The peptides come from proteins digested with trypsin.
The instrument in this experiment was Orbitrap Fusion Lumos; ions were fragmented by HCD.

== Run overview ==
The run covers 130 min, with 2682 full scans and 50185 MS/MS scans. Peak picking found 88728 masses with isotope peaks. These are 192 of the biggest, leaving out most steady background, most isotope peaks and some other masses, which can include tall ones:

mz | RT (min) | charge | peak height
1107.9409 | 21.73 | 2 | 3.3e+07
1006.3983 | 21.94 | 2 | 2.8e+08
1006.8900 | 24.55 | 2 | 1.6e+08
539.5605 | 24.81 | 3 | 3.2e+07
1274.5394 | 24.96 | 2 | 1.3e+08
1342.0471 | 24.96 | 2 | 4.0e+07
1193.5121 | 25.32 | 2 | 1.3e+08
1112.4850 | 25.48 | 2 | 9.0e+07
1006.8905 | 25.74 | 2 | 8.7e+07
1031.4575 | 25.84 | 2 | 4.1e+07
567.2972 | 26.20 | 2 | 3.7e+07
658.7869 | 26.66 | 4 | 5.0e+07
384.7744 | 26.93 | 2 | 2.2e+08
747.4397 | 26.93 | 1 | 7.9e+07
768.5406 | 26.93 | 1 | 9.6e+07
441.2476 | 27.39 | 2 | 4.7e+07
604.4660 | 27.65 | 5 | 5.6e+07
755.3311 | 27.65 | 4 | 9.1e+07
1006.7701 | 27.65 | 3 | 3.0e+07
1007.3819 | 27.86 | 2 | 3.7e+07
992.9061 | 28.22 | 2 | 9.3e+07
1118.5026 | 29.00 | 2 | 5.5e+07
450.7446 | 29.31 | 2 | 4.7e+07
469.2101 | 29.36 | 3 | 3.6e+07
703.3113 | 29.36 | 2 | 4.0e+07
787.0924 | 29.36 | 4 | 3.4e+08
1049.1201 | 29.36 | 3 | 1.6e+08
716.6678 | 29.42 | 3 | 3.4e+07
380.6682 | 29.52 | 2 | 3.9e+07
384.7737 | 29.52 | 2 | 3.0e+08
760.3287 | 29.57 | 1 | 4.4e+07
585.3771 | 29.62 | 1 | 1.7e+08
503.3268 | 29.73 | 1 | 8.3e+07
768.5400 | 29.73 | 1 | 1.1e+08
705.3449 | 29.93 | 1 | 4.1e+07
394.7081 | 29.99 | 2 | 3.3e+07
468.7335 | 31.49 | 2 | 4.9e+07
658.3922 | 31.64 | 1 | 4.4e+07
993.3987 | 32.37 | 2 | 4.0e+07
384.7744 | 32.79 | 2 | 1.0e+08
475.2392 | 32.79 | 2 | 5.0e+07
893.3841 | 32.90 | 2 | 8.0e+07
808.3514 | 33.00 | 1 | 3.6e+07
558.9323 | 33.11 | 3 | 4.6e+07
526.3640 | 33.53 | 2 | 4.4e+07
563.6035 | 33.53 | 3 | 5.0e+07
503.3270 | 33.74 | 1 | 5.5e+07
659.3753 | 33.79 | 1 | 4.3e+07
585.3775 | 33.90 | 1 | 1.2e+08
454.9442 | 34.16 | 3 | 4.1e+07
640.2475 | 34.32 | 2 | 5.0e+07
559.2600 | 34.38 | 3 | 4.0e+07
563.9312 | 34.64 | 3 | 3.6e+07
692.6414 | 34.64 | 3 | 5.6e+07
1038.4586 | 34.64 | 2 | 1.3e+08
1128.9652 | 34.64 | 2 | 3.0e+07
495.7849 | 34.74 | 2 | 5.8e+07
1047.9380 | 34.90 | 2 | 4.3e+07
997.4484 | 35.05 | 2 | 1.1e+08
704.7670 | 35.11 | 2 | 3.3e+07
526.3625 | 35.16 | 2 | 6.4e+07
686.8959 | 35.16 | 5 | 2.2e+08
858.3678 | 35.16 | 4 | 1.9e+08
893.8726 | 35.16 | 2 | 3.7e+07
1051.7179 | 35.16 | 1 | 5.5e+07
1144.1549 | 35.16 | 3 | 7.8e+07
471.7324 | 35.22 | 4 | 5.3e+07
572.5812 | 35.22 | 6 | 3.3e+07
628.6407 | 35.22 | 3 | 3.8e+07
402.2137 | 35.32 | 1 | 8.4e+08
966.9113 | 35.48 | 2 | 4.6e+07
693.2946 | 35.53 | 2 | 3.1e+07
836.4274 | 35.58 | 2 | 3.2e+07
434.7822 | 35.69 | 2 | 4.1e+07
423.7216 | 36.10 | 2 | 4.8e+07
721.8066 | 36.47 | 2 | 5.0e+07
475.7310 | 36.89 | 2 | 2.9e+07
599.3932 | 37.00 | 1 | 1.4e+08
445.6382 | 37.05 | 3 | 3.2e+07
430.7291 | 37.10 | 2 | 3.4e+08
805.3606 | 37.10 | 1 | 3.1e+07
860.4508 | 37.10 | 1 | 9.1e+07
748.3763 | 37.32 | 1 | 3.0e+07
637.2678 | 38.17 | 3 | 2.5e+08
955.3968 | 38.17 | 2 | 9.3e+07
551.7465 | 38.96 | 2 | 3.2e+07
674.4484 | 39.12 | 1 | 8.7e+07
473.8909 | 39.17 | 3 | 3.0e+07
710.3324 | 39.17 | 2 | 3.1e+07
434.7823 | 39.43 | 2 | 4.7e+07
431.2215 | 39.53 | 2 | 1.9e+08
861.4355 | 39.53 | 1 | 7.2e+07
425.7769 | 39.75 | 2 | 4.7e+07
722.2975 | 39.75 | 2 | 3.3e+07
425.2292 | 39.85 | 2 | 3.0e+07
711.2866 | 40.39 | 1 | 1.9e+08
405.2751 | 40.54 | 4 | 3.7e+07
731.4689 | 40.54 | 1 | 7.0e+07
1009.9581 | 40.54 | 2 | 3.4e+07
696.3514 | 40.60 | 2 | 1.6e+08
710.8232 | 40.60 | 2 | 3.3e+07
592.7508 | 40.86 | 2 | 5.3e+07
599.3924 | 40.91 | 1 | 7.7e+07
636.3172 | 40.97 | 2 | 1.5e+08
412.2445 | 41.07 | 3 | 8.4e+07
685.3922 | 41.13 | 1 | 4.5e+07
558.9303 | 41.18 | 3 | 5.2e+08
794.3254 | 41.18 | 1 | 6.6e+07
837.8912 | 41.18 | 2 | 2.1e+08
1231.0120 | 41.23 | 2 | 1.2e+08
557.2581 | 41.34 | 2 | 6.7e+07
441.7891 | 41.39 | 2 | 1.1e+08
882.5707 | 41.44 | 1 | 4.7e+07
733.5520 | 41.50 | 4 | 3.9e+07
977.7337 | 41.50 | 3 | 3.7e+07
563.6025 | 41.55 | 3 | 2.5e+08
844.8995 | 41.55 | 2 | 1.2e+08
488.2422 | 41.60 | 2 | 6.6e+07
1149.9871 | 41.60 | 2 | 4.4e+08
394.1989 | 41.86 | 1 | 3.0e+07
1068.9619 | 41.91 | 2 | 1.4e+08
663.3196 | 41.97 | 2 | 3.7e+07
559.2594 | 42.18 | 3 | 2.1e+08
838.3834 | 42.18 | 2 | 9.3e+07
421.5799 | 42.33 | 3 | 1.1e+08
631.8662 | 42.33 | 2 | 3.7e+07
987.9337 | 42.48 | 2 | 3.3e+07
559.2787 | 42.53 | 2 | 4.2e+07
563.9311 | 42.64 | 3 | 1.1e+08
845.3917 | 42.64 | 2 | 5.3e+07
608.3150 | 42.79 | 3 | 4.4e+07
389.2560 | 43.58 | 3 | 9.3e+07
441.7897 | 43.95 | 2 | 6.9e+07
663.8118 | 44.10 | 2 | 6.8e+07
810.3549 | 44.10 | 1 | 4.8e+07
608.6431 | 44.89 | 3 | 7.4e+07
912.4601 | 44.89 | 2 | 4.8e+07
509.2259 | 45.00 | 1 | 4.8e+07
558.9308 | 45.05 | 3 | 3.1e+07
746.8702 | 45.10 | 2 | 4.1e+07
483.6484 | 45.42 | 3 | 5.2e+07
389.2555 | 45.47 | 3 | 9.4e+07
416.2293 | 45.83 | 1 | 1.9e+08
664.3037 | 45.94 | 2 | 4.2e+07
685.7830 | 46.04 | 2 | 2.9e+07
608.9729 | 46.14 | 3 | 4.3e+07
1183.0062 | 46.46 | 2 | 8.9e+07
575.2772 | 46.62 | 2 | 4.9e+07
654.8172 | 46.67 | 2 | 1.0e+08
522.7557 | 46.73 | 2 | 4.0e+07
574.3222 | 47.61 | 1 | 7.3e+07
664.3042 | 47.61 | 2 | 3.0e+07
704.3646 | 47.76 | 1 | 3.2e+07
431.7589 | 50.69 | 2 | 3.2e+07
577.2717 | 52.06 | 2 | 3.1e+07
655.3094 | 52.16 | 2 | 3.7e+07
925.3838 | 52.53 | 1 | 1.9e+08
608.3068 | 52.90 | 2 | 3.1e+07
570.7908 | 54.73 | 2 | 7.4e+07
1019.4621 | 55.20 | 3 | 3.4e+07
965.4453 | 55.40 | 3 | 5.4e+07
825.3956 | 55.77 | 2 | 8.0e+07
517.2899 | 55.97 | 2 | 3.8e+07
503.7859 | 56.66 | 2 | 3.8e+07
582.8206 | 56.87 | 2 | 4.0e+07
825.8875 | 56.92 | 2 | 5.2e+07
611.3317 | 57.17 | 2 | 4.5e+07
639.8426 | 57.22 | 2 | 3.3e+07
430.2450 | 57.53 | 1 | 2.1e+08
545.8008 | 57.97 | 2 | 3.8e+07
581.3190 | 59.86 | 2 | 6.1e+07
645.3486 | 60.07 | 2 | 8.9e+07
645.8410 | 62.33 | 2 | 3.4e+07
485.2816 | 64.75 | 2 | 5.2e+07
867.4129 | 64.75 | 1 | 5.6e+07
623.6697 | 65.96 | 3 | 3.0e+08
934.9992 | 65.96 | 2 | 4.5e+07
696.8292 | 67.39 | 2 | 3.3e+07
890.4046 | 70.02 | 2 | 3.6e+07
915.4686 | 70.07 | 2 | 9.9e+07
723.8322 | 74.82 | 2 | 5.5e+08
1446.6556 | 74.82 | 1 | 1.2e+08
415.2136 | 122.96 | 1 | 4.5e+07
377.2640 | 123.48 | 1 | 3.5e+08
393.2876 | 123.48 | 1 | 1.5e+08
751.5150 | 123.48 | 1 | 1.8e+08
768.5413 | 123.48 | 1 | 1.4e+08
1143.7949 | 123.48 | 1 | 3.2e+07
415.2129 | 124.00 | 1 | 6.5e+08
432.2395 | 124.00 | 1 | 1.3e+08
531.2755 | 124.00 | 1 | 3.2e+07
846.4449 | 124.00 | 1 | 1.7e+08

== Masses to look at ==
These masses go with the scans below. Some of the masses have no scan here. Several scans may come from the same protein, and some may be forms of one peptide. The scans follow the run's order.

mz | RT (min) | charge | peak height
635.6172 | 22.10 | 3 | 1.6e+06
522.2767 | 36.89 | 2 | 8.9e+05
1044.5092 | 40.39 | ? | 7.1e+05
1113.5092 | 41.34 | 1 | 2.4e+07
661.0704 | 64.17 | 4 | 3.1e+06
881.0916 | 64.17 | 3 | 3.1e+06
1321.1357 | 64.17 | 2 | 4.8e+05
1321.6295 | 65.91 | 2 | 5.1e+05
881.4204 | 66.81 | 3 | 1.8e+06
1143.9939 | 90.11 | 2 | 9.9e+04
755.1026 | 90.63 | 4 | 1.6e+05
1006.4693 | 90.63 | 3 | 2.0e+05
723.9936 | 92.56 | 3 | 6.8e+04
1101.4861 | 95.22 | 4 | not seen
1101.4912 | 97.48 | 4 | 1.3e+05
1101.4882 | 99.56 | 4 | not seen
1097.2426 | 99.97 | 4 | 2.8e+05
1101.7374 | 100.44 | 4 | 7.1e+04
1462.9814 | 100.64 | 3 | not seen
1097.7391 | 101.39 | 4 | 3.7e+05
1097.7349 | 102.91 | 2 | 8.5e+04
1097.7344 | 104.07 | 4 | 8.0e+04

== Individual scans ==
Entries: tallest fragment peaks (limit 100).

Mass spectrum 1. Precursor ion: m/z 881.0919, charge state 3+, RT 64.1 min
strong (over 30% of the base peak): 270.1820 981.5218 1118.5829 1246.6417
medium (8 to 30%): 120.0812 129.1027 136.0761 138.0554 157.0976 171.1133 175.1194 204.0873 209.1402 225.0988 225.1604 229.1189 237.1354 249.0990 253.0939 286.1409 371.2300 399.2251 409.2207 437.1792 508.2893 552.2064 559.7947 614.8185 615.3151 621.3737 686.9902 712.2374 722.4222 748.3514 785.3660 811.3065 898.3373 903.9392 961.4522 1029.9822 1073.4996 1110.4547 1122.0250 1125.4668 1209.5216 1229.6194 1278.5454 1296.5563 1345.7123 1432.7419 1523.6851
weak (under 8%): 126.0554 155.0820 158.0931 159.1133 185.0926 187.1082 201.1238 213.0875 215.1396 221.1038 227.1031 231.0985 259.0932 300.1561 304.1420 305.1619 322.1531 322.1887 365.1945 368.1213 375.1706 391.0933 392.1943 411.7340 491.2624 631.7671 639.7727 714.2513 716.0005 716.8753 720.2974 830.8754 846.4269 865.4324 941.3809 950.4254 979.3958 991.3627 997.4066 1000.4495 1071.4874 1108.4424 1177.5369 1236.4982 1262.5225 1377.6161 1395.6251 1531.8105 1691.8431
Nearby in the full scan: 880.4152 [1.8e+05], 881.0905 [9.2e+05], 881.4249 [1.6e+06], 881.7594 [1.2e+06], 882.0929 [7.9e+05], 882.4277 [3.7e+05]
Labelled peaks: [(175.1194, "y1"), (322.1887, "y2"), (409.2207, "y3"), (508.2893, "y4"), (621.3737, "y5"), (722.4222, "y6"), (981.5218, "y8"), (491.2624, "y8 2+"), (1118.5829, "y9"), (559.7947, "y9 2+"), (1246.6417, "y10"), (1345.7123, "y11"), (1432.7419, "y12"), (716.8753, "y12 2+"), (1531.8105, "y13"), (1691.8431, "y14"), (846.4269, "y14 2+"), (903.9392, "y15 2+"), (961.4522, "y16 2+"), (1029.9822, "y17 2+"), (1073.4996, "y18 2+"), (1122.0250, "y19 2+"), (171.1133, "b2"), (270.1820, "b3"), (399.2251, "b4"), (950.4254, "b9"), (1110.4547, "b10"), (1209.5216, "b11"), (1296.5563, "b12"), (1395.6251, "b13"), (1523.6851, "b14"), (830.8754, "b15 2+"), (158.0931, "y1-NH3"), (305.1619, "y2-NH3"), (392.1943, "y3-NH3"), (865.4324, "y7-NH3"), (1229.6194, "y10-NH3"), (614.8185, "y10-H2O 2+"), (615.3151, "y10-NH3 2+"), (1177.5369, "y20-H2O 2+"), (1278.5454, "b12-H2O"), (639.7727, "b12-H2O 2+"), (1377.6161, "b13-H2O"), (371.2300, "a4"), (129.1027, "int. GV-CO"), (157.0976, "int. GV"), (159.1133, "int. VS-CO"), (185.0926, "int. PS"), (187.1082, "int. VS"), (201.1238, "int. VE-CO"), (209.1402, "int. HV-CO"), (215.1396, "int. TI"), (225.0988, "int. SH"), (227.1031, "int. EP"), (229.1189, "int. VE"), (237.1354, "int. HV"), (253.0939, "int. HD"), (286.1409, "int. GVE"), (304.1420, "int. PSH-H2O"), (322.1531, "int. PSH"), (365.1945, "int. VQH"), (368.1213, "int. HDD"), (375.1706, "int. C(+57.02)TI"), (391.0933, "int. DDC(+57.02)"), (437.1792, "int. PSHD"), (552.2064, "int. PSHDD"), (712.2374, "int. PSHDDC(+57.02)"), (120.0812, "Imm-F")]
Interpretation: LGVEPSHDDC(+57.02)VSVQHVC(+57.02)TIVSFR (prob. 99%)

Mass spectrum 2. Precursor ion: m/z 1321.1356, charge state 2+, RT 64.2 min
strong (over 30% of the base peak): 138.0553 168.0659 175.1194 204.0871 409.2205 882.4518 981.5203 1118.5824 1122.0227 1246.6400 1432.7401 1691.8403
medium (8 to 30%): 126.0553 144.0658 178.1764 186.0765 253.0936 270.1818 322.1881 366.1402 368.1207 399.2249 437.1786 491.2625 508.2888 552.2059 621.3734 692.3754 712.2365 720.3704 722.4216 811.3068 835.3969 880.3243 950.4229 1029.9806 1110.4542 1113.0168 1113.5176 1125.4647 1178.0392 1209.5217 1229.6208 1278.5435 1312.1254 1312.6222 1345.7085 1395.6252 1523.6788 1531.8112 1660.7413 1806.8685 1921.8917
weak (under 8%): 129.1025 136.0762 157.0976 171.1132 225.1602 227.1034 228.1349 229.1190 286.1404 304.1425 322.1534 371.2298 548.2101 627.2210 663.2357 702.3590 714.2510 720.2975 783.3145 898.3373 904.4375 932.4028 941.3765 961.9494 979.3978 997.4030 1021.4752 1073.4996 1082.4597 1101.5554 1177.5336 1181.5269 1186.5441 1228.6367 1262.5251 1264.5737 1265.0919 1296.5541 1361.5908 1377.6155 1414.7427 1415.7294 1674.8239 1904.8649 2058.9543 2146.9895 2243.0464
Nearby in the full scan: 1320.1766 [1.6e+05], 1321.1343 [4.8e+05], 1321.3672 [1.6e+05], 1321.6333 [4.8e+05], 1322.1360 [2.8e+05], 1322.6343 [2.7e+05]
Same neutral mass as scan 1, in a different charge state and at about the same time. Shared peaks include that scan's y10, y11, y12, y13, y14, y17 2+, y18 2+ and y19 2+.
Labelled peaks: [(175.1194, "y1"), (322.1881, "y2"), (409.2205, "y3"), (508.2888, "y4"), (621.3734, "y5"), (722.4216, "y6"), (882.4518, "y7"), (981.5203, "y8"), (1118.5824, "y9"), (1246.6400, "y10"), (1345.7085, "y11"), (1432.7401, "y12"), (1531.8112, "y13"), (1691.8403, "y14"), (1806.8685, "y15"), (1921.8917, "y16"), (2058.9543, "y17"), (1029.9806, "y17 2+"), (1073.4996, "y18 2+"), (2243.0464, "y19"), (1122.0227, "y19 2+"), (1186.5441, "y20 2+"), (171.1132, "b2"), (270.1818, "b3"), (399.2249, "b4"), (720.3704, "b7"), (835.3969, "b8"), (950.4229, "b9"), (1110.4542, "b10"), (1209.5217, "b11"), (1296.5541, "b12"), (1395.6252, "b13"), (1523.6788, "b14"), (1660.7413, "b15"), (491.2625, "y4-NH3"), (1101.5554, "y9-NH3"), (1228.6367, "y10-H2O"), (1229.6208, "y10-NH3"), (1674.8239, "y14-NH3"), (1904.8649, "y16-NH3"), (1021.4752, "y17-NH3 2+"), (1113.0168, "y19-H2O 2+"), (1113.5176, "y19-NH3 2+"), (1177.5336, "y20-H2O 2+"), (1178.0392, "y20-NH3 2+"), (702.3590, "b7-H2O"), (1278.5435, "b12-H2O"), (1377.6155, "b13-H2O"), (371.2298, "a4"), (692.3754, "a7"), (1082.4597, "a10"), (1181.5269, "a11"), (1312.1254, "precursor-H2O 2+"), (1312.6222, "precursor-NH3 2+"), (129.1025, "int. GV-CO"), (157.0976, "int. GV"), (227.1034, "int. EP"), (228.1349, "int. VQ"), (229.1190, "int. VE"), (253.0936, "int. HD"), (286.1404, "int. GVE"), (304.1425, "int. PSH-H2O"), (322.1534, "int. PSH"), (368.1207, "int. HDD"), (437.1786, "int. PSHD"), (552.2059, "int. PSHDD"), (712.2365, "int. PSHDDC(+57.02)")]
Interpretation: LGVEPSHDDC(+57.02)VSVQHVC(+57.02)TIVSFR (prob. 99%)

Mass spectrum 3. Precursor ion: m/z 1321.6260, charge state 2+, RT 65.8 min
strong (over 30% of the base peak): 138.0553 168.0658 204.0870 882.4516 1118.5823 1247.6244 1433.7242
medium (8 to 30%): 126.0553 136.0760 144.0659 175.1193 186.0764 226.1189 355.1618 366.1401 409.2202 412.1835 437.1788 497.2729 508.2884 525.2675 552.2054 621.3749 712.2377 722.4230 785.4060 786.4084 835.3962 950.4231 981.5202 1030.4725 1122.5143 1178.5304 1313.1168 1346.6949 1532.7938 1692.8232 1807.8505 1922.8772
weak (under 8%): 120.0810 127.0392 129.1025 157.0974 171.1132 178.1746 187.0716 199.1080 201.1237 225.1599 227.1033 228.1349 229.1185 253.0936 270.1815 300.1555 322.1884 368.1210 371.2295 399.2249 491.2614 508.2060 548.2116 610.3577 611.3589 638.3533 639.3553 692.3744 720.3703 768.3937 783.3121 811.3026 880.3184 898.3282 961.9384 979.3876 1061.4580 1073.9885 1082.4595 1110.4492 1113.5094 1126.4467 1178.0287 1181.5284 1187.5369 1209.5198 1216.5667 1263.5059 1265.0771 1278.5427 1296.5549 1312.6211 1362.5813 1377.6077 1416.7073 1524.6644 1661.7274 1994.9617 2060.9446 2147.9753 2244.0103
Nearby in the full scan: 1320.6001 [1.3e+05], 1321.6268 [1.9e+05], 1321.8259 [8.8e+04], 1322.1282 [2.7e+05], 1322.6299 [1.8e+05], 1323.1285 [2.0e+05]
Compared with scan 2, the neutral mass is about 0.98 Da heavier. The peaks in common include that scan's y2, y3, y4, y5, y6, y7, y8 and y9. Shifted by that mass: scan 2's b14 to 1524.6644, b15 to 1661.7274, y10 to 1247.6244, y11 to 1346.6949, y12 to 1433.7242.
Labelled peaks: [(175.1193, "y1"), (322.1884, "y2"), (409.2202, "y3"), (508.2884, "y4"), (621.3749, "y5"), (722.4230, "y6"), (882.4516, "y7"), (981.5202, "y8"), (1118.5823, "y9"), (1247.6244, "y10"), (1346.6949, "y11"), (1433.7242, "y12"), (1532.7938, "y13"), (1692.8232, "y14"), (1807.8505, "y15"), (1922.8772, "y16"), (961.9384, "y16 2+"), (1030.4725, "y17 2+"), (1073.9885, "y18 2+"), (2244.0103, "y19"), (1122.5143, "y19 2+"), (1265.0771, "y22 2+"), (171.1132, "b2"), (270.1815, "b3"), (399.2249, "b4"), (720.3703, "b7"), (835.3962, "b8"), (950.4231, "b9"), (1110.4492, "b10"), (1209.5198, "b11"), (1296.5549, "b12"), (1524.6644, "b14"), (1661.7274, "b15"), (491.2614, "y4-NH3"), (1416.7073, "y12-NH3"), (1113.5094, "y19-H2O 2+"), (1178.0287, "y20-H2O 2+"), (1178.5304, "y20-NH3 2+"), (1278.5427, "b12-H2O"), (1377.6077, "b13-H2O"), (371.2295, "a4"), (692.3744, "a7"), (1082.4595, "a10"), (1181.5284, "a11"), (1312.6211, "precursor-H2O 2+"), (1313.1168, "precursor-NH3 2+"), (129.1025, "int. GV-CO"), (157.0974, "int. GV"), (199.1080, "int. EP-CO"), (201.1237, "int. VE-CO"), (227.1033, "int. EP"), (229.1185, "int. VE"), (253.0936, "int. HD"), (368.1210, "int. HDD"), (437.1788, "int. PSHD"), (552.2054, "int. PSHDD"), (712.2377, "int. PSHDDC(+57.02)"), (120.0810, "Imm-F")]
Interpretation: LGVEPSHDDC(+57.02)VSVQ(+0.98)HVC(+57.02)TIVSFR (prob. 99%)

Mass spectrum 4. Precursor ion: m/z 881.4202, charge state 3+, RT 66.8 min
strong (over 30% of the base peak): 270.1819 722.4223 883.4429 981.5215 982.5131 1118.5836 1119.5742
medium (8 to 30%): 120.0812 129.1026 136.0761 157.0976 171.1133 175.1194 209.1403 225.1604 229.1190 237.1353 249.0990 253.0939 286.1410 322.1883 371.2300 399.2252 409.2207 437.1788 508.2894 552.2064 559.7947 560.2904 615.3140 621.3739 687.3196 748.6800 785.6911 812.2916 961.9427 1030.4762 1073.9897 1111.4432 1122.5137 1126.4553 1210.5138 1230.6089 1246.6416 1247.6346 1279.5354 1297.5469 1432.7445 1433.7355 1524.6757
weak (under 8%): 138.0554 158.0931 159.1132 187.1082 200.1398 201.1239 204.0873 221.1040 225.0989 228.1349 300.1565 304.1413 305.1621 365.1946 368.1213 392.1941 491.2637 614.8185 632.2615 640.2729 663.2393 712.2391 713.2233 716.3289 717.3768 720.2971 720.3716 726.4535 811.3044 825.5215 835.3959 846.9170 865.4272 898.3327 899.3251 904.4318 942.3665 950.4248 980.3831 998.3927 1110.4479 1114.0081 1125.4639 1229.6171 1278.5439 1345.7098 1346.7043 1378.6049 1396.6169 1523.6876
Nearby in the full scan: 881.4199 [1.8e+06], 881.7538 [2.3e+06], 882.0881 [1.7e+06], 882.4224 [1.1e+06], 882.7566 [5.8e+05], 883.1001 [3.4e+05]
Labelled peaks: none made
Interpretation: unassigned

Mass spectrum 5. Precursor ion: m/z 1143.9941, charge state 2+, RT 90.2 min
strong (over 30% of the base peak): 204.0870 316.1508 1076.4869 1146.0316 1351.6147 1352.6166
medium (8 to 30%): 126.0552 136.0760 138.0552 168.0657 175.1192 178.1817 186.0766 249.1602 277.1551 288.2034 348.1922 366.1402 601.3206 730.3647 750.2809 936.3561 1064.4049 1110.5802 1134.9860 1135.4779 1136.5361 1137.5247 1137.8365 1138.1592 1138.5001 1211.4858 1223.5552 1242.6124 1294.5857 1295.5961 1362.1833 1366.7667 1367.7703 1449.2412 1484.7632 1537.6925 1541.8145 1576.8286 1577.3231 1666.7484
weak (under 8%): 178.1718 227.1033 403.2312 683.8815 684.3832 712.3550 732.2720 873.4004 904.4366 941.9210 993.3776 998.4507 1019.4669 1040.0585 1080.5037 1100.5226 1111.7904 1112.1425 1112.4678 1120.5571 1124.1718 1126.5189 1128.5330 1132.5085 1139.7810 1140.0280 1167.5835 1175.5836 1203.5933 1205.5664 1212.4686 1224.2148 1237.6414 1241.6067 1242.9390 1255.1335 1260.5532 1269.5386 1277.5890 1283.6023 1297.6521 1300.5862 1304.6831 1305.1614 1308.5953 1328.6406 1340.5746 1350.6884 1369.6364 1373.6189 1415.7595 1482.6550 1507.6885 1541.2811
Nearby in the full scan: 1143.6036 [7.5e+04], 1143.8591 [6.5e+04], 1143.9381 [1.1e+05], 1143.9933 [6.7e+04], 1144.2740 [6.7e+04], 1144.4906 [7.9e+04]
Labelled peaks: [(175.1192, "y1"), (288.2034, "y2"), (403.2312, "y3"), (904.4366, "y8"), (1019.4669, "y9"), (1076.4869, "y10"), (1223.5552, "y11"), (1294.5857, "y12"), (1351.6147, "y13"), (1537.6925, "y14"), (1666.7484, "y15"), (998.4507, "y18 2+"), (750.2809, "b6"), (936.3561, "b7"), (993.3776, "b8"), (1211.4858, "b10"), (732.2720, "b6-H2O"), (1134.9860, "precursor-H2O 2+"), (1135.4779, "precursor-NH3 2+"), (1295.5961, "y12 isotope"), (1352.6166, "y13 isotope")]
Interpretation: MC(+57.02)IN(+0.98)TEWGAFGDDGSLEDIR (prob. 95%)

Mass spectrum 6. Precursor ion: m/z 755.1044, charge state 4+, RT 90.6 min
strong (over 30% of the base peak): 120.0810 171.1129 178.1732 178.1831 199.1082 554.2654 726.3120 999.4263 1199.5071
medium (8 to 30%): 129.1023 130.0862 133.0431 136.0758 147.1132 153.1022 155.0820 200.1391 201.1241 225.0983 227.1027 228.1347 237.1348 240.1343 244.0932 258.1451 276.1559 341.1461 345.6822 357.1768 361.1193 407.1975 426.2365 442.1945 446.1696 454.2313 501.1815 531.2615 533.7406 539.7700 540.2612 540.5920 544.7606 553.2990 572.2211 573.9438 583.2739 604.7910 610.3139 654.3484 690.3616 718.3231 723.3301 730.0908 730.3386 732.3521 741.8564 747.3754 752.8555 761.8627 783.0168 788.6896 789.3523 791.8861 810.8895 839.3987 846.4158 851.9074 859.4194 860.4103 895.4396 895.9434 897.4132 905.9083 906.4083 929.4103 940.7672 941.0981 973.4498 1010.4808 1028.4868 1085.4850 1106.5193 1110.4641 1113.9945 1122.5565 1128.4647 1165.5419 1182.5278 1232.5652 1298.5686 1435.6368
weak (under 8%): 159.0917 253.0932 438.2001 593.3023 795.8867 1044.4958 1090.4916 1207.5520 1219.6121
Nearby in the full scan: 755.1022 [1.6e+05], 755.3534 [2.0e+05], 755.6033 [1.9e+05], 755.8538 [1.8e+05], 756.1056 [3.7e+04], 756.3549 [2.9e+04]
Labelled peaks: [(147.1132, "y1"), (276.1559, "y2"), (407.1975, "y3"), (554.2654, "y4"), (726.3120, "y6"), (839.3987, "y7"), (999.4263, "y8"), (1128.4647, "y9"), (1199.5071, "y10"), (1298.5686, "y11"), (1435.6368, "y12"), (718.3231, "y12 2+"), (905.9083, "y15 2+"), (1085.4850, "y19 2+"), (1113.9945, "y20 2+"), (1182.5278, "y21 2+"), (788.6896, "y21 3+"), (897.4132, "y24 3+"), (199.1082, "b2"), (442.1945, "b4"), (654.3484, "b6"), (540.2612, "b11 2+"), (791.8861, "b15 2+"), (860.4103, "b16 2+"), (573.9438, "b16 3+"), (1232.5652, "b23 2+"), (129.1023, "y1-H2O"), (130.0862, "y1-NH3"), (258.1451, "y2-H2O"), (1110.4641, "y9-H2O"), (531.2615, "b11-H2O 2+"), (171.1129, "a2"), (200.1391, "int. NI-CO"), (225.0983, "int. DH-CO"), (227.1027, "int. PE"), (228.1347, "int. NI"), (237.1348, "int. VH"), (244.0932, "int. EN"), (253.0932, "int. DH"), (341.1461, "int. PEN"), (357.1768, "int. ENI"), (361.1193, "int. AEC(+57.02)"), (446.1696, "int. C(+57.02)LGD"), (454.2313, "int. PENI"), (553.2990, "int. PENIV"), (690.3616, "int. PENIVH"), (120.0810, "Imm-F"), (133.0431, "Imm-C(cam)"), (906.4083, "y15 2+ isotope")]
Interpretation: TPENIVHGSGSQLFDHVAEC(+57.02)LGDFMEK (prob. 99%)

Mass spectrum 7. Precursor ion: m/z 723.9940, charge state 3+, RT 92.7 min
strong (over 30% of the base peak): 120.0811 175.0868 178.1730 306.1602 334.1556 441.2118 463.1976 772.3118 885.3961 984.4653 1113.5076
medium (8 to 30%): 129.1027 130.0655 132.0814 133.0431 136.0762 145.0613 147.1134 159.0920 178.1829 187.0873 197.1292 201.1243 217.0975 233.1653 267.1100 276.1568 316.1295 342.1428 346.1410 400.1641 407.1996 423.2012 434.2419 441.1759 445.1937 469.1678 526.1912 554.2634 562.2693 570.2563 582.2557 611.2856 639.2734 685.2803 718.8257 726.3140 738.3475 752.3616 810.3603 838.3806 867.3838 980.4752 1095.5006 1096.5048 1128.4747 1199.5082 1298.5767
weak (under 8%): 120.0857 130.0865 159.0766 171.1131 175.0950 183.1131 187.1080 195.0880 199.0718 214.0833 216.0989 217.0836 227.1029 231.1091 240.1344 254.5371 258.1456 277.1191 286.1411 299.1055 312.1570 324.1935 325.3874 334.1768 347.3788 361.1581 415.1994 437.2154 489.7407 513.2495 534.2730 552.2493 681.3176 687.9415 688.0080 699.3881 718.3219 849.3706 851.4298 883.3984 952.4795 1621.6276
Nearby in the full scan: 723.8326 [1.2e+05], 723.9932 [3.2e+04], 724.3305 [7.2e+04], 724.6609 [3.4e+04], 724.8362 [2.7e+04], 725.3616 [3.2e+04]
Relative to scan 6, this peptide measures about 847.43 Da lighter. Recurring here: scan 6's y2, y3, y4, y6, y9, y10, y11 and y12 2+.
Labelled peaks: [(147.1134, "y1"), (276.1568, "y2"), (407.1996, "y3"), (554.2634, "y4"), (726.3140, "y6"), (1128.4747, "y9"), (1199.5082, "y10"), (1298.5767, "y11"), (718.3219, "y12 2+"), (849.3706, "y14 2+"), (145.0613, "b2"), (129.1027, "y1-H2O"), (130.0865, "y1-NH3"), (258.1456, "y2-H2O"), (214.0833, "b3-H2O"), (342.1428, "b4-H2O"), (120.0811, "Imm-F"), (133.0431, "Imm-C(cam)"), (718.8257, "y12 2+ isotope")]
Interpretation: SGSQLFDHVAEC(+57.02)LGDFMEK (prob. 99%)

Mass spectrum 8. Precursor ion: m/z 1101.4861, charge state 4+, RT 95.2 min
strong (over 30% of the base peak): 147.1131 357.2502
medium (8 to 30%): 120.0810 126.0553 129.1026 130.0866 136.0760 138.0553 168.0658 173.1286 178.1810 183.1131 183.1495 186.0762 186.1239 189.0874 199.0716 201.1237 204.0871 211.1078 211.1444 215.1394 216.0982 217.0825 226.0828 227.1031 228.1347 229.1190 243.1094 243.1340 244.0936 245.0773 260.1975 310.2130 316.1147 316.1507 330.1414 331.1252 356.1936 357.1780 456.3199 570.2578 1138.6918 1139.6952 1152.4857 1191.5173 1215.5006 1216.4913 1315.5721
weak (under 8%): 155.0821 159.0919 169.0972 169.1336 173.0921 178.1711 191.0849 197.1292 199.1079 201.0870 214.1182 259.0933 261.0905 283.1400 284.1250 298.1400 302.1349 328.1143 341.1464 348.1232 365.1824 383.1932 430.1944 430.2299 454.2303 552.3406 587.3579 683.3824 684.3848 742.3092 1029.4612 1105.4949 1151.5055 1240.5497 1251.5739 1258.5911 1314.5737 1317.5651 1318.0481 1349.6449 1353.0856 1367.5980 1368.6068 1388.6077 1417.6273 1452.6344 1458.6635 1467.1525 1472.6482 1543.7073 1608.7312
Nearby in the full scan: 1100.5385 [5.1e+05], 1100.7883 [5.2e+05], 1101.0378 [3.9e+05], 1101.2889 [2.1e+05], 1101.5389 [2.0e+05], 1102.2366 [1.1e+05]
Labelled peaks: [(147.1131, "y1"), (570.2578, "y4"), (742.3092, "y6"), (1215.5006, "y10"), (1314.5737, "y11"), (1240.5497, "y22 2+"), (1467.1525, "y26 2+"), (216.0982, "b2"), (330.1414, "b3"), (129.1026, "y1-H2O"), (130.0866, "y1-NH3"), (1151.5055, "y10-CH4SO"), (199.0716, "b2-NH3"), (120.0810, "Imm-F"), (136.0760, "Imm-Y"), (1315.5721, "y11 isotope")]
Interpretation: SQNVSMESEVYDTPENIVHGSGSQ(+0.98)LFDHVAEC(+57.02)LGDFM(+15.99)EK (prob. 40%) or SQ(+0.98)NVSMESEVYDTPENIVHGSGSQLFDHVAEC(+57.02)LGDFM(+15.99)EK (prob. 20%) or SQN(+0.98)VSMESEVYDTPENIVHGSGSQLFDHVAEC(+57.02)LGDFM(+15.99)EK (prob. 15%) or other (prob. 25%)
Localization is not certain.

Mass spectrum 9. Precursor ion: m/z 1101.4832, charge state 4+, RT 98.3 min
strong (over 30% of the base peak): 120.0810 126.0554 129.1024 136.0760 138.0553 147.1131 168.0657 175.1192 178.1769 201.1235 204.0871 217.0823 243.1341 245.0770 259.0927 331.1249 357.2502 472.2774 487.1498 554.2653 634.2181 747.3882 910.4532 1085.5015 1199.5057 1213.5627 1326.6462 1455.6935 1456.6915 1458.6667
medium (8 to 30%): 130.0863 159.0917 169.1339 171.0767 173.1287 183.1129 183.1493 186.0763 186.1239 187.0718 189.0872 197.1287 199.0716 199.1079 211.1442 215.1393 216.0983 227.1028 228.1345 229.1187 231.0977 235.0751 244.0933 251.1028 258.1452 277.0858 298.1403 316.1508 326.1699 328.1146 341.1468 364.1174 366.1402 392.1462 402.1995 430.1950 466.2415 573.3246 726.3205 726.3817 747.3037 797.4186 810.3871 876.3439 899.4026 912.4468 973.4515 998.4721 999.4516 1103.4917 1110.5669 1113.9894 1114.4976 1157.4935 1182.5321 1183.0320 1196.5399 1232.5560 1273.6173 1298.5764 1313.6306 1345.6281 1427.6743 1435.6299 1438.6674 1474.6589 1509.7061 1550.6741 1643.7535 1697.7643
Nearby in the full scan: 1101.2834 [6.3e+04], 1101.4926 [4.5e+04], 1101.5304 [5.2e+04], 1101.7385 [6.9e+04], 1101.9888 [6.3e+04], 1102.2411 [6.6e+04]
Relative to scan 6, the neutral mass is about 1385.52 Da heavier. The peaks in common include scan 6's y4, y6, y10, y11, y12, y19 2+, y20 2+ and y21 2+.
Labelled peaks: [(147.1131, "y1"), (554.2653, "y4"), (726.3205, "y6"), (1199.5057, "y10"), (1298.5764, "y11"), (1435.6299, "y12"), (1550.6741, "y13"), (1085.5015, "y19 2+"), (1113.9894, "y20 2+"), (1182.5321, "y21 2+"), (1345.6281, "y24 2+"), (1458.6667, "y26 2+"), (1697.7643, "y30 2+"), (217.0823, "b2"), (331.1249, "b3"), (430.1950, "b4"), (129.1024, "y1-H2O"), (130.0863, "y1-NH3"), (258.1452, "y2-H2O"), (199.0716, "b2-H2O"), (189.0872, "a2"), (402.1995, "a4"), (298.1403, "int. SEV-H2O"), (316.1508, "int. SEV"), (341.1468, "int. PEN"), (364.1174, "int. SM(+15.99)E"), (120.0810, "Imm-F"), (136.0760, "Imm-Y"), (1114.4976, "y20 2+ isotope"), (1183.0320, "y21 2+ isotope")]
Interpretation: SQ(+0.98)NVSM(+15.99)ESEVYDTPENIVHGSGSQLFDHVAEC(+57.02)LGDFMEK (prob. 55%) or SQN(+0.98)VSM(+15.99)ESEVYDTPENIVHGSGSQLFDHVAEC(+57.02)LGDFMEK (prob. 30%)
Localization is not certain.

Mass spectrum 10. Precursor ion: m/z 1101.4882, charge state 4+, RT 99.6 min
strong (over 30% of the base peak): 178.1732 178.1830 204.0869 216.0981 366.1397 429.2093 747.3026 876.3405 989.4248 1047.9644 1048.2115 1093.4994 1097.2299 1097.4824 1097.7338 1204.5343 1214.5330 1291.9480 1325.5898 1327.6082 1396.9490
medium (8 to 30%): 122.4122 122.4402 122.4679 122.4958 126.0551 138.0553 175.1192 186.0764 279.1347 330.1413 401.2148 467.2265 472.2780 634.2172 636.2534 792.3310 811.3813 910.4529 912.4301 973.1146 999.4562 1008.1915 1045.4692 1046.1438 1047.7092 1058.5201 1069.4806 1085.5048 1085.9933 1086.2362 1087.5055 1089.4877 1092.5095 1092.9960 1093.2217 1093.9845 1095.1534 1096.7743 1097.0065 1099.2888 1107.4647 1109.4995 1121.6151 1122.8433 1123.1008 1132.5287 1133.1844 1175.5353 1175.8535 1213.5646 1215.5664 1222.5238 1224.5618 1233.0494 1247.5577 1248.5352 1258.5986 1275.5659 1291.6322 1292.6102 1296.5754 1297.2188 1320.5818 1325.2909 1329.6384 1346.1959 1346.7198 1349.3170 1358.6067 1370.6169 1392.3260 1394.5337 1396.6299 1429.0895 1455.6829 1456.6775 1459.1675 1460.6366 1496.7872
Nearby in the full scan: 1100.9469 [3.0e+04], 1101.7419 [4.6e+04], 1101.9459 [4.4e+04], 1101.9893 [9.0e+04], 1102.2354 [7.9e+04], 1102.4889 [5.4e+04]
Labelled peaks: none made
Interpretation: unknown

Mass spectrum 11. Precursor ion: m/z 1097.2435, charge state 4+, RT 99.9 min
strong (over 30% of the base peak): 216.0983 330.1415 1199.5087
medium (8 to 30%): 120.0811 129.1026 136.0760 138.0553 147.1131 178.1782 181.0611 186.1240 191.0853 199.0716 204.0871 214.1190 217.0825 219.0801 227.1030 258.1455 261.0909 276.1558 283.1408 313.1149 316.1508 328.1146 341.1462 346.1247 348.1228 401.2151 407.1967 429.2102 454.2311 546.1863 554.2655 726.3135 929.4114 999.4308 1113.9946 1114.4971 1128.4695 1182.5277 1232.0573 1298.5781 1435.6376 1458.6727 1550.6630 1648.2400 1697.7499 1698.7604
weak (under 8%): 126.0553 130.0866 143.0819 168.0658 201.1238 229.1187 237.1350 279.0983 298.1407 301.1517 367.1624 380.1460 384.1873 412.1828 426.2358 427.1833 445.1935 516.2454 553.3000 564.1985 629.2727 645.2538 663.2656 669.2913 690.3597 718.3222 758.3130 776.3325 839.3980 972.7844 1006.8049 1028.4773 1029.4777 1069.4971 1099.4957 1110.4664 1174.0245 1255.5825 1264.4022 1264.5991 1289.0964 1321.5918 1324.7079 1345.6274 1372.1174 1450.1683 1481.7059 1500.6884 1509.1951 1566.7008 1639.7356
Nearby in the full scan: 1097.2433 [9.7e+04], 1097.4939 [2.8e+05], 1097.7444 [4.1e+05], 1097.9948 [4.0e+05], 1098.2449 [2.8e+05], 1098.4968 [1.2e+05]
Compared with scan 6, the neutral mass is about 1368.56 Da heavier. The peaks in common include scan 6's y8, y9, y10, y11, y12, y12 2+, y20 2+ and y21 2+.
Labelled peaks: [(147.1131, "y1"), (276.1558, "y2"), (407.1967, "y3"), (554.2655, "y4"), (669.2913, "y5"), (726.3135, "y6"), (839.3980, "y7"), (999.4308, "y8"), (1128.4695, "y9"), (1199.5087, "y10"), (1298.5781, "y11"), (1435.6376, "y12"), (718.3222, "y12 2+"), (1550.6630, "y13"), (1113.9946, "y20 2+"), (1182.5277, "y21 2+"), (1232.0573, "y22 2+"), (1345.6274, "y24 2+"), (1458.6727, "y26 2+"), (972.7844, "y26 3+"), (1509.1951, "y27 2+"), (1566.7008, "y28 2+"), (1648.2400, "y29 2+"), (216.0983, "b2"), (330.1415, "b3"), (429.2102, "b4"), (516.2454, "b5"), (776.3325, "b7"), (129.1026, "y1-H2O"), (130.0866, "y1-NH3"), (258.1455, "y2-H2O"), (1110.4664, "y9-H2O"), (1450.1683, "y26-NH3 2+"), (1500.6884, "y27-NH3 2+"), (1639.7356, "y29-NH3 2+"), (199.0716, "b2-NH3"), (313.1149, "b3-NH3"), (412.1828, "b4-NH3"), (629.2727, "b6-H2O"), (758.3130, "b7-H2O"), (401.2151, "a4"), (186.1240, "int. NV-CO"), (191.0853, "int. SM-CO"), (201.1238, "int. EV-CO"), (214.1190, "int. NV"), (217.0825, "int. ES"), (219.0801, "int. SM"), (227.1030, "int. PE"), (229.1187, "int. EV"), (237.1350, "int. VH"), (261.0909, "int. ME"), (279.0983, "int. YD"), (283.1408, "int. NVS-H2O"), (298.1407, "int. SEV-H2O"), (301.1517, "int. NVS"), (316.1508, "int. SEV"), (328.1146, "int. ESE-H2O"), (341.1462, "int. PEN"), (346.1247, "int. ESE"), (348.1228, "int. SME"), (380.1460, "int. YDT"), (445.1935, "int. ESEV"), (454.2311, "int. PENI"), (553.3000, "int. PENIV"), (690.3597, "int. PENIVH"), (120.0811, "Imm-F"), (136.0760, "Imm-Y"), (1114.4971, "y20 2+ isotope")]
Interpretation: SQNVSMESEVYDTPENIVHGSGSQLFDHVAEC(+57.02)LGDFMEK (prob. 99%)

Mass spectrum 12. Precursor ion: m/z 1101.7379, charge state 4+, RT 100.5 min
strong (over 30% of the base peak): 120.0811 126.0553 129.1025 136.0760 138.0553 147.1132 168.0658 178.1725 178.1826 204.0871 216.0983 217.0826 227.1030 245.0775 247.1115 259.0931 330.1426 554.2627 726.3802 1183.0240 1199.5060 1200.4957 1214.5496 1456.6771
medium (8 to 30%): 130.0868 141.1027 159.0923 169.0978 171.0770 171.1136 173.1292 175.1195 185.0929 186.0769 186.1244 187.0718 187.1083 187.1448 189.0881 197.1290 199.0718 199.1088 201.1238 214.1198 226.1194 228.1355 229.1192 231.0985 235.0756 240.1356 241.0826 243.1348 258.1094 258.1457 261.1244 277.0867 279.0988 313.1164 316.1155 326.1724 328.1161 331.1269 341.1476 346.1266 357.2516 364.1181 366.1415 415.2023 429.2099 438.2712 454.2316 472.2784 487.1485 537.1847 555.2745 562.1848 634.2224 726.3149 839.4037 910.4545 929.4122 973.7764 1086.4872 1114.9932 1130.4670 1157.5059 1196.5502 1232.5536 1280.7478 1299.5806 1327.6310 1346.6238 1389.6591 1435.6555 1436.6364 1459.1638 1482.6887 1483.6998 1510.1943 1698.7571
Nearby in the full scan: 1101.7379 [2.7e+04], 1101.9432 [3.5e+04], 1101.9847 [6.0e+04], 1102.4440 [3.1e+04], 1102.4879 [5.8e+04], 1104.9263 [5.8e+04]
Labelled peaks: [(147.1132, "y1"), (554.2627, "y4"), (726.3149, "y6"), (839.4037, "y7"), (1199.5060, "y10"), (1435.6555, "y12"), (1183.0240, "y21 2+"), (1459.1638, "y26 2+"), (216.0983, "b2"), (330.1426, "b3"), (429.2099, "b4"), (1232.5536, "b23 2+"), (129.1025, "y1-H2O"), (130.0868, "y1-NH3"), (258.1457, "y2-H2O"), (199.0718, "b2-NH3"), (313.1164, "b3-NH3"), (328.1161, "int. ESE-H2O"), (341.1476, "int. PEN"), (346.1266, "int. ESE"), (364.1181, "int. SM(+15.99)E"), (454.2316, "int. PENI"), (120.0811, "Imm-F"), (136.0760, "Imm-Y")]
Interpretation: SQNVSM(+15.99)ESEVYDTPENIVHGSGSQ(+0.98)LFDHVAEC(+57.02)LGDFMEK via the M+1 peak (prob. 75%) or SQNVSM(+15.99)ESEVYDTPEN(+0.98)IVHGSGSQLFDHVAEC(+57.02)LGDFMEK via the M+1 peak (prob. 10%) or other (prob. 15%)

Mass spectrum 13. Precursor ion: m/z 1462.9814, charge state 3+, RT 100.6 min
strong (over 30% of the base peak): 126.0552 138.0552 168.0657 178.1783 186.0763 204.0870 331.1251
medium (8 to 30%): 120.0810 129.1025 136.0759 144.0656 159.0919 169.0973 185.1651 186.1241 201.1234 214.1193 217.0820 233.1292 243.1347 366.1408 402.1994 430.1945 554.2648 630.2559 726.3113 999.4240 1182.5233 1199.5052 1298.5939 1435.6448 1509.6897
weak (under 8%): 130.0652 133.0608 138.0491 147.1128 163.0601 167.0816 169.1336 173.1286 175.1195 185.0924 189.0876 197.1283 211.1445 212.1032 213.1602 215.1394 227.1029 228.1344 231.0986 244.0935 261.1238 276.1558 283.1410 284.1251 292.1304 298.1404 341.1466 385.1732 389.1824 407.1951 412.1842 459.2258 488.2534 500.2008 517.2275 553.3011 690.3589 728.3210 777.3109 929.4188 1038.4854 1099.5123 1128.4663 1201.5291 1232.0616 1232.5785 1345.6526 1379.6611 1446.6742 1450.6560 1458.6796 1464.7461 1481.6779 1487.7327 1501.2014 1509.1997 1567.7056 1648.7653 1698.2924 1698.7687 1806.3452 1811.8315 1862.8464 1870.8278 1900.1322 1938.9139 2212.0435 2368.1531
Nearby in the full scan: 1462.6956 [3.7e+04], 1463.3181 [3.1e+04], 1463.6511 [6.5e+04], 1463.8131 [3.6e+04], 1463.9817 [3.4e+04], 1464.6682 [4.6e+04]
Relative to scan 11, the neutral mass is about 0.98 Da heavier. Recurring here: scan 11's y9, y10, y11, y12, y21 2+, y22 2+, y26 2+ and y27 2+. Moved by the same mass: that scan's b2 to 217.0820, b3 to 331.1251, b4 to 430.1945, b5 to 517.2275, b7 to 777.3109.
Labelled peaks: [(147.1128, "y1"), (276.1558, "y2"), (407.1951, "y3"), (554.2648, "y4"), (726.3113, "y6"), (999.4240, "y8"), (1128.4663, "y9"), (1199.5052, "y10"), (1298.5939, "y11"), (1435.6448, "y12"), (1182.5233, "y21 2+"), (1232.0616, "y22 2+"), (1458.6796, "y26 2+"), (1509.1997, "y27 2+"), (217.0820, "b2"), (331.1251, "b3"), (430.1945, "b4"), (517.2275, "b5"), (777.3109, "b7"), (129.1025, "y1-H2O"), (389.1824, "y3-H2O"), (412.1842, "b4-H2O"), (500.2008, "b5-NH3"), (630.2559, "b6-H2O"), (189.0876, "a2"), (402.1994, "a4"), (341.1466, "int. PEN"), (553.3011, "int. PENIV"), (690.3589, "int. PENIVH"), (120.0810, "Imm-F"), (136.0759, "Imm-Y")]
Interpretation: SQ(+0.98)NVSMESEVYDTPENIVHGSGSQLFDHVAEC(+57.02)LGDFMEK (prob. 95%)

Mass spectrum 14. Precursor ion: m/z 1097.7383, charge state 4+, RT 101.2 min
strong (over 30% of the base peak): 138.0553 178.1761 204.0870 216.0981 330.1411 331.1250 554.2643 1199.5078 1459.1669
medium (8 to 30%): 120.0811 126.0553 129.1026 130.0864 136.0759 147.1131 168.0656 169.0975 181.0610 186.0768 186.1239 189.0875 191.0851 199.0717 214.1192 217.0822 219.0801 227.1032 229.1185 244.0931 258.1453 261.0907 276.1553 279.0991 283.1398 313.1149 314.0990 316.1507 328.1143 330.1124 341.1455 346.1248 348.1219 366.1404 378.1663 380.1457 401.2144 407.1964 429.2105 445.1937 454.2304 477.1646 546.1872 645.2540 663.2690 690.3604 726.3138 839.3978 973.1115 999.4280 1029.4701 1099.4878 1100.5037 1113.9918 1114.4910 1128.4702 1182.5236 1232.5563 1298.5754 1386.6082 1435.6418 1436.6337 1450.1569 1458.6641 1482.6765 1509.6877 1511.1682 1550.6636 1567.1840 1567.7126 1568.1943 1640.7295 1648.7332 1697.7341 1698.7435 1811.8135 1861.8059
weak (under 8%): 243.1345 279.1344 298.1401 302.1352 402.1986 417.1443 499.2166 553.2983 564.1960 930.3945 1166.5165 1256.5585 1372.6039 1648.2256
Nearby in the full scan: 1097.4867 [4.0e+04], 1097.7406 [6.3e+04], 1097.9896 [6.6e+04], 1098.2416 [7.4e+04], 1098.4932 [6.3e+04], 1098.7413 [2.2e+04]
Labelled peaks: [(147.1131, "y1"), (276.1553, "y2"), (407.1964, "y3"), (554.2643, "y4"), (726.3138, "y6"), (839.3978, "y7"), (999.4280, "y8"), (1128.4702, "y9"), (1199.5078, "y10"), (1298.5754, "y11"), (1435.6418, "y12"), (1550.6636, "y13"), (1697.7341, "y14"), (1113.9918, "y20 2+"), (1182.5236, "y21 2+"), (1459.1669, "y26 2+"), (973.1115, "y26 3+"), (1509.6877, "y27 2+"), (1648.7332, "y29 2+"), (1099.4878, "y29 3+"), (216.0981, "b2"), (330.1411, "b3"), (429.2105, "b4"), (129.1026, "y1-H2O"), (130.0864, "y1-NH3"), (258.1453, "y2-H2O"), (1450.1569, "y26-H2O 2+"), (1861.8059, "y33-H2O 2+"), (199.0717, "b2-NH3"), (313.1149, "b3-NH3"), (499.2166, "b5-NH3"), (401.2144, "a4"), (186.1239, "int. NV-CO"), (189.0875, "int. ES-CO"), (191.0851, "int. SM-CO"), (214.1192, "int. NV"), (217.0822, "int. ES"), (219.0801, "int. SM"), (227.1032, "int. PE"), (229.1185, "int. EV"), (261.0907, "int. ME"), (279.0991, "int. YD"), (298.1401, "int. SEV-H2O"), (316.1507, "int. SEV"), (328.1143, "int. ESE-H2O"), (330.1124, "int. SME-H2O"), (346.1248, "int. ESE"), (348.1219, "int. SME"), (378.1663, "int. VYD"), (380.1457, "int. YDT"), (445.1937, "int. ESEV"), (477.1646, "int. MESE"), (120.0811, "Imm-F"), (136.0759, "Imm-Y"), (1114.4910, "y20 2+ isotope"), (1436.6337, "y12 isotope"), (1698.7435, "y14 isotope")]
Interpretation: SQNVSMESEVYDTPEN(+0.98)IVHGSGSQLFDHVAEC(+57.02)LGDFMEK via the M+1 peak (prob. 65%) or SQN(+0.98)VSMESEVYDTPEN(+0.98)IVHGSGSQLFDHVAEC(+57.02)LGDFMEK (prob. 10%) or SQN(+0.98)VSMESEVYDTPENIVHGSGSQ(+0.98)LFDHVAEC(+57.02)LGDFMEK (prob. 5%) or other (prob. 20%)

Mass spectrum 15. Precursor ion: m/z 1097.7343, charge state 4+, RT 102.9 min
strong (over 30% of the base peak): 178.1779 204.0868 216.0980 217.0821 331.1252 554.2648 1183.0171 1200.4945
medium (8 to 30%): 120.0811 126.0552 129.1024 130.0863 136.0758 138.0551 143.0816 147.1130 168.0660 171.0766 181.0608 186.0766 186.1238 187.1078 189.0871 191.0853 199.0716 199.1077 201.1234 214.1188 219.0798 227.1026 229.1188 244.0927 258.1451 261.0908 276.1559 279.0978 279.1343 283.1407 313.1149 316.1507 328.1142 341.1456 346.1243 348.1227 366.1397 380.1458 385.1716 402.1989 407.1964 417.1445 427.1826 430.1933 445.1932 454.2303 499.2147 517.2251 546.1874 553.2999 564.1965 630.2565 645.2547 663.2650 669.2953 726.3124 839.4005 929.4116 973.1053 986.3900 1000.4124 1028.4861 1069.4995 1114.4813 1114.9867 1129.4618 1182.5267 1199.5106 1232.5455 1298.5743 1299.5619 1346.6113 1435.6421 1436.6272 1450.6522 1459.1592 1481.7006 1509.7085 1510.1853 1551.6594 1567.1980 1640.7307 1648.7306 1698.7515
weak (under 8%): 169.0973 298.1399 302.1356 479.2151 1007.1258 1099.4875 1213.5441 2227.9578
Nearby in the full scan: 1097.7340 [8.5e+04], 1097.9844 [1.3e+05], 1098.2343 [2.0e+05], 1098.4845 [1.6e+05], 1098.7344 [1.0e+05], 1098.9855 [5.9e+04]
Compared with scan 13, the neutral mass is about 0.99 Da heavier. Recurring here: that scan's y1, y2, y3, y4, y6, y10, y11 and y12. Moved by the same mass, divided by the ion's charge: scan 13's y21 2+ to 1183.0171, y22 2+ to 1232.5455, y26 2+ to 1459.1592.
Labelled peaks: [(147.1130, "y1"), (276.1559, "y2"), (407.1964, "y3"), (554.2648, "y4"), (669.2953, "y5"), (726.3124, "y6"), (839.4005, "y7"), (1199.5106, "y10"), (1298.5743, "y11"), (1435.6421, "y12"), (479.2151, "y12 3+"), (2227.9578, "y20"), (1114.4813, "y20 2+"), (1183.0171, "y21 2+"), (1232.5455, "y22 2+"), (1459.1592, "y26 2+"), (973.1053, "y26 3+"), (1567.1980, "y28 2+"), (1648.7306, "y29 2+"), (1099.4875, "y29 3+"), (216.0980, "b2"), (331.1252, "b3"), (430.1933, "b4"), (517.2251, "b5"), (129.1024, "y1-H2O"), (130.0863, "y1-NH3"), (258.1451, "y2-H2O"), (1450.6522, "y26-NH3 2+"), (199.0716, "b2-NH3"), (313.1149, "b3-H2O"), (499.2147, "b5-H2O"), (630.2565, "b6-H2O"), (402.1989, "a4"), (298.1399, "int. SEV-H2O"), (302.1356, "int. N(+0.98)VS"), (316.1507, "int. SEV"), (328.1142, "int. ESE-H2O"), (341.1456, "int. PEN"), (346.1243, "int. ESE"), (348.1227, "int. SME"), (380.1458, "int. YDT"), (445.1932, "int. ESEV"), (454.2303, "int. PENI"), (553.2999, "int. PENIV"), (120.0811, "Imm-F"), (136.0758, "Imm-Y"), (1114.9867, "y20 2+ isotope")]
Interpretation: SQN(+0.98)VSMESEVYDTPENIVHGSGSQ(+0.98)LFDHVAEC(+57.02)LGDFMEK (prob. 55%) or SQ(+0.98)NVSMESEVYDTPENIVHGSGSQ(+0.98)LFDHVAEC(+57.02)LGDFMEK (prob. 40%)
Localization is not certain.

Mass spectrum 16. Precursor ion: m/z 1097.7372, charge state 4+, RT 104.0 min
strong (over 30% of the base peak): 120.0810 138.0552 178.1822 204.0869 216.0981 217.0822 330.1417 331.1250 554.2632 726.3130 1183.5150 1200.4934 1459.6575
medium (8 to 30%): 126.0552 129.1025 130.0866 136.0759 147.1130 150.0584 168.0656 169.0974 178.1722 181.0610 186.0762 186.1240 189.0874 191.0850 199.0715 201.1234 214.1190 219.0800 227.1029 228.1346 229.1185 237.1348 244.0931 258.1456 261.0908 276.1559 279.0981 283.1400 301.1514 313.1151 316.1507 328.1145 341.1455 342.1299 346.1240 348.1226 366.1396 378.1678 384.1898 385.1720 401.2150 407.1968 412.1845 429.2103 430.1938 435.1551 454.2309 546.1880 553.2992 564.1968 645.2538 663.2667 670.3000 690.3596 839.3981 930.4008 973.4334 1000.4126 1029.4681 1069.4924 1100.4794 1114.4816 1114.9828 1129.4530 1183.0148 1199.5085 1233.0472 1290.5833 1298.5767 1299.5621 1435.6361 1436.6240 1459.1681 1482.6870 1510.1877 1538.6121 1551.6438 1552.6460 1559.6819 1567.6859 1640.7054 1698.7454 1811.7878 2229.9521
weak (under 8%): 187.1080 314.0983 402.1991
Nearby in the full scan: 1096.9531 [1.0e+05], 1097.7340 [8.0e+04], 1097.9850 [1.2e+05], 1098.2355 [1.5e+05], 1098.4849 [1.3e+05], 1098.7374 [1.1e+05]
Labelled peaks: none made
Interpretation: no confident match

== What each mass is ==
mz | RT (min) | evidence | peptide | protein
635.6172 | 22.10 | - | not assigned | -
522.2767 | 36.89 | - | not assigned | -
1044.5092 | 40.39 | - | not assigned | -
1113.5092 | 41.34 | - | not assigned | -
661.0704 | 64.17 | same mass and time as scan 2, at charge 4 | LGVEPSHDDC(+57.02)VSVQHVC(+57.02)TIVSFR | Hk1
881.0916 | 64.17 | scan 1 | LGVEPSHDDC(+57.02)VSVQHVC(+57.02)TIVSFR | Hk1
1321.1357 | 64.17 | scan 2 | LGVEPSHDDC(+57.02)VSVQHVC(+57.02)TIVSFR | Hk1
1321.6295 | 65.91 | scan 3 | LGVEPSHDDC(+57.02)VSVQ(+0.98)HVC(+57.02)TIVSFR | Hk1
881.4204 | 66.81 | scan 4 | not assigned | -
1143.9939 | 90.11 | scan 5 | MC(+57.02)IN(+0.98)TEWGAFGDDGSLEDIR | Hk1
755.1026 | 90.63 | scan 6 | TPENIVHGSGSQLFDHVAEC(+57.02)LGDFMEK | Hk1
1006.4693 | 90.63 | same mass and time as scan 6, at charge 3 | TPENIVHGSGSQLFDHVAEC(+57.02)LGDFMEK | Hk1
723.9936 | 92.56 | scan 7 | SGSQLFDHVAEC(+57.02)LGDFMEK | Hk1
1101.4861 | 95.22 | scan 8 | SQNVSMESEVYDTPENIVHGSGSQ(+0.98)LFDHVAEC(+57.02)LGDFM(+15.99)EK (only a guess) | Hk1, if the peptide is right
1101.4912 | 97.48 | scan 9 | SQ(+0.98)NVSM(+15.99)ESEVYDTPENIVHGSGSQLFDHVAEC(+57.02)LGDFMEK (site uncertain) | Hk1
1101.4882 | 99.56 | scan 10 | not assigned | -
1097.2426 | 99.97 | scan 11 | SQNVSMESEVYDTPENIVHGSGSQLFDHVAEC(+57.02)LGDFMEK | Hk1
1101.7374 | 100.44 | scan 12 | SQNVSM(+15.99)ESEVYDTPENIVHGSGSQ(+0.98)LFDHVAEC(+57.02)LGDFMEK via the M+1 peak (uncertain) | Hk1
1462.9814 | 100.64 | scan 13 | SQ(+0.98)NVSMESEVYDTPENIVHGSGSQLFDHVAEC(+57.02)LGDFMEK | Hk1
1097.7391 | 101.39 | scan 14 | SQNVSMESEVYDTPEN(+0.98)IVHGSGSQLFDHVAEC(+57.02)LGDFMEK via the M+1 peak (uncertain) | Hk1, if the peptide is right
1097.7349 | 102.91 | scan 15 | SQN(+0.98)VSMESEVYDTPENIVHGSGSQ(+0.98)LFDHVAEC(+57.02)LGDFMEK (site uncertain) | Hk1
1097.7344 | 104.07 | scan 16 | not assigned | -

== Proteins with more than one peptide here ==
- Scans 1, 2, 3, 5, 6, 7, 9, 11, 12, 13 and 15: 5 peptides of Hexokinase-1 (Hk1, P17710). These scans cover residues 158-196, 311-330 and 415-437 of its 974 residues. Scans 8 and 14 may belong here too.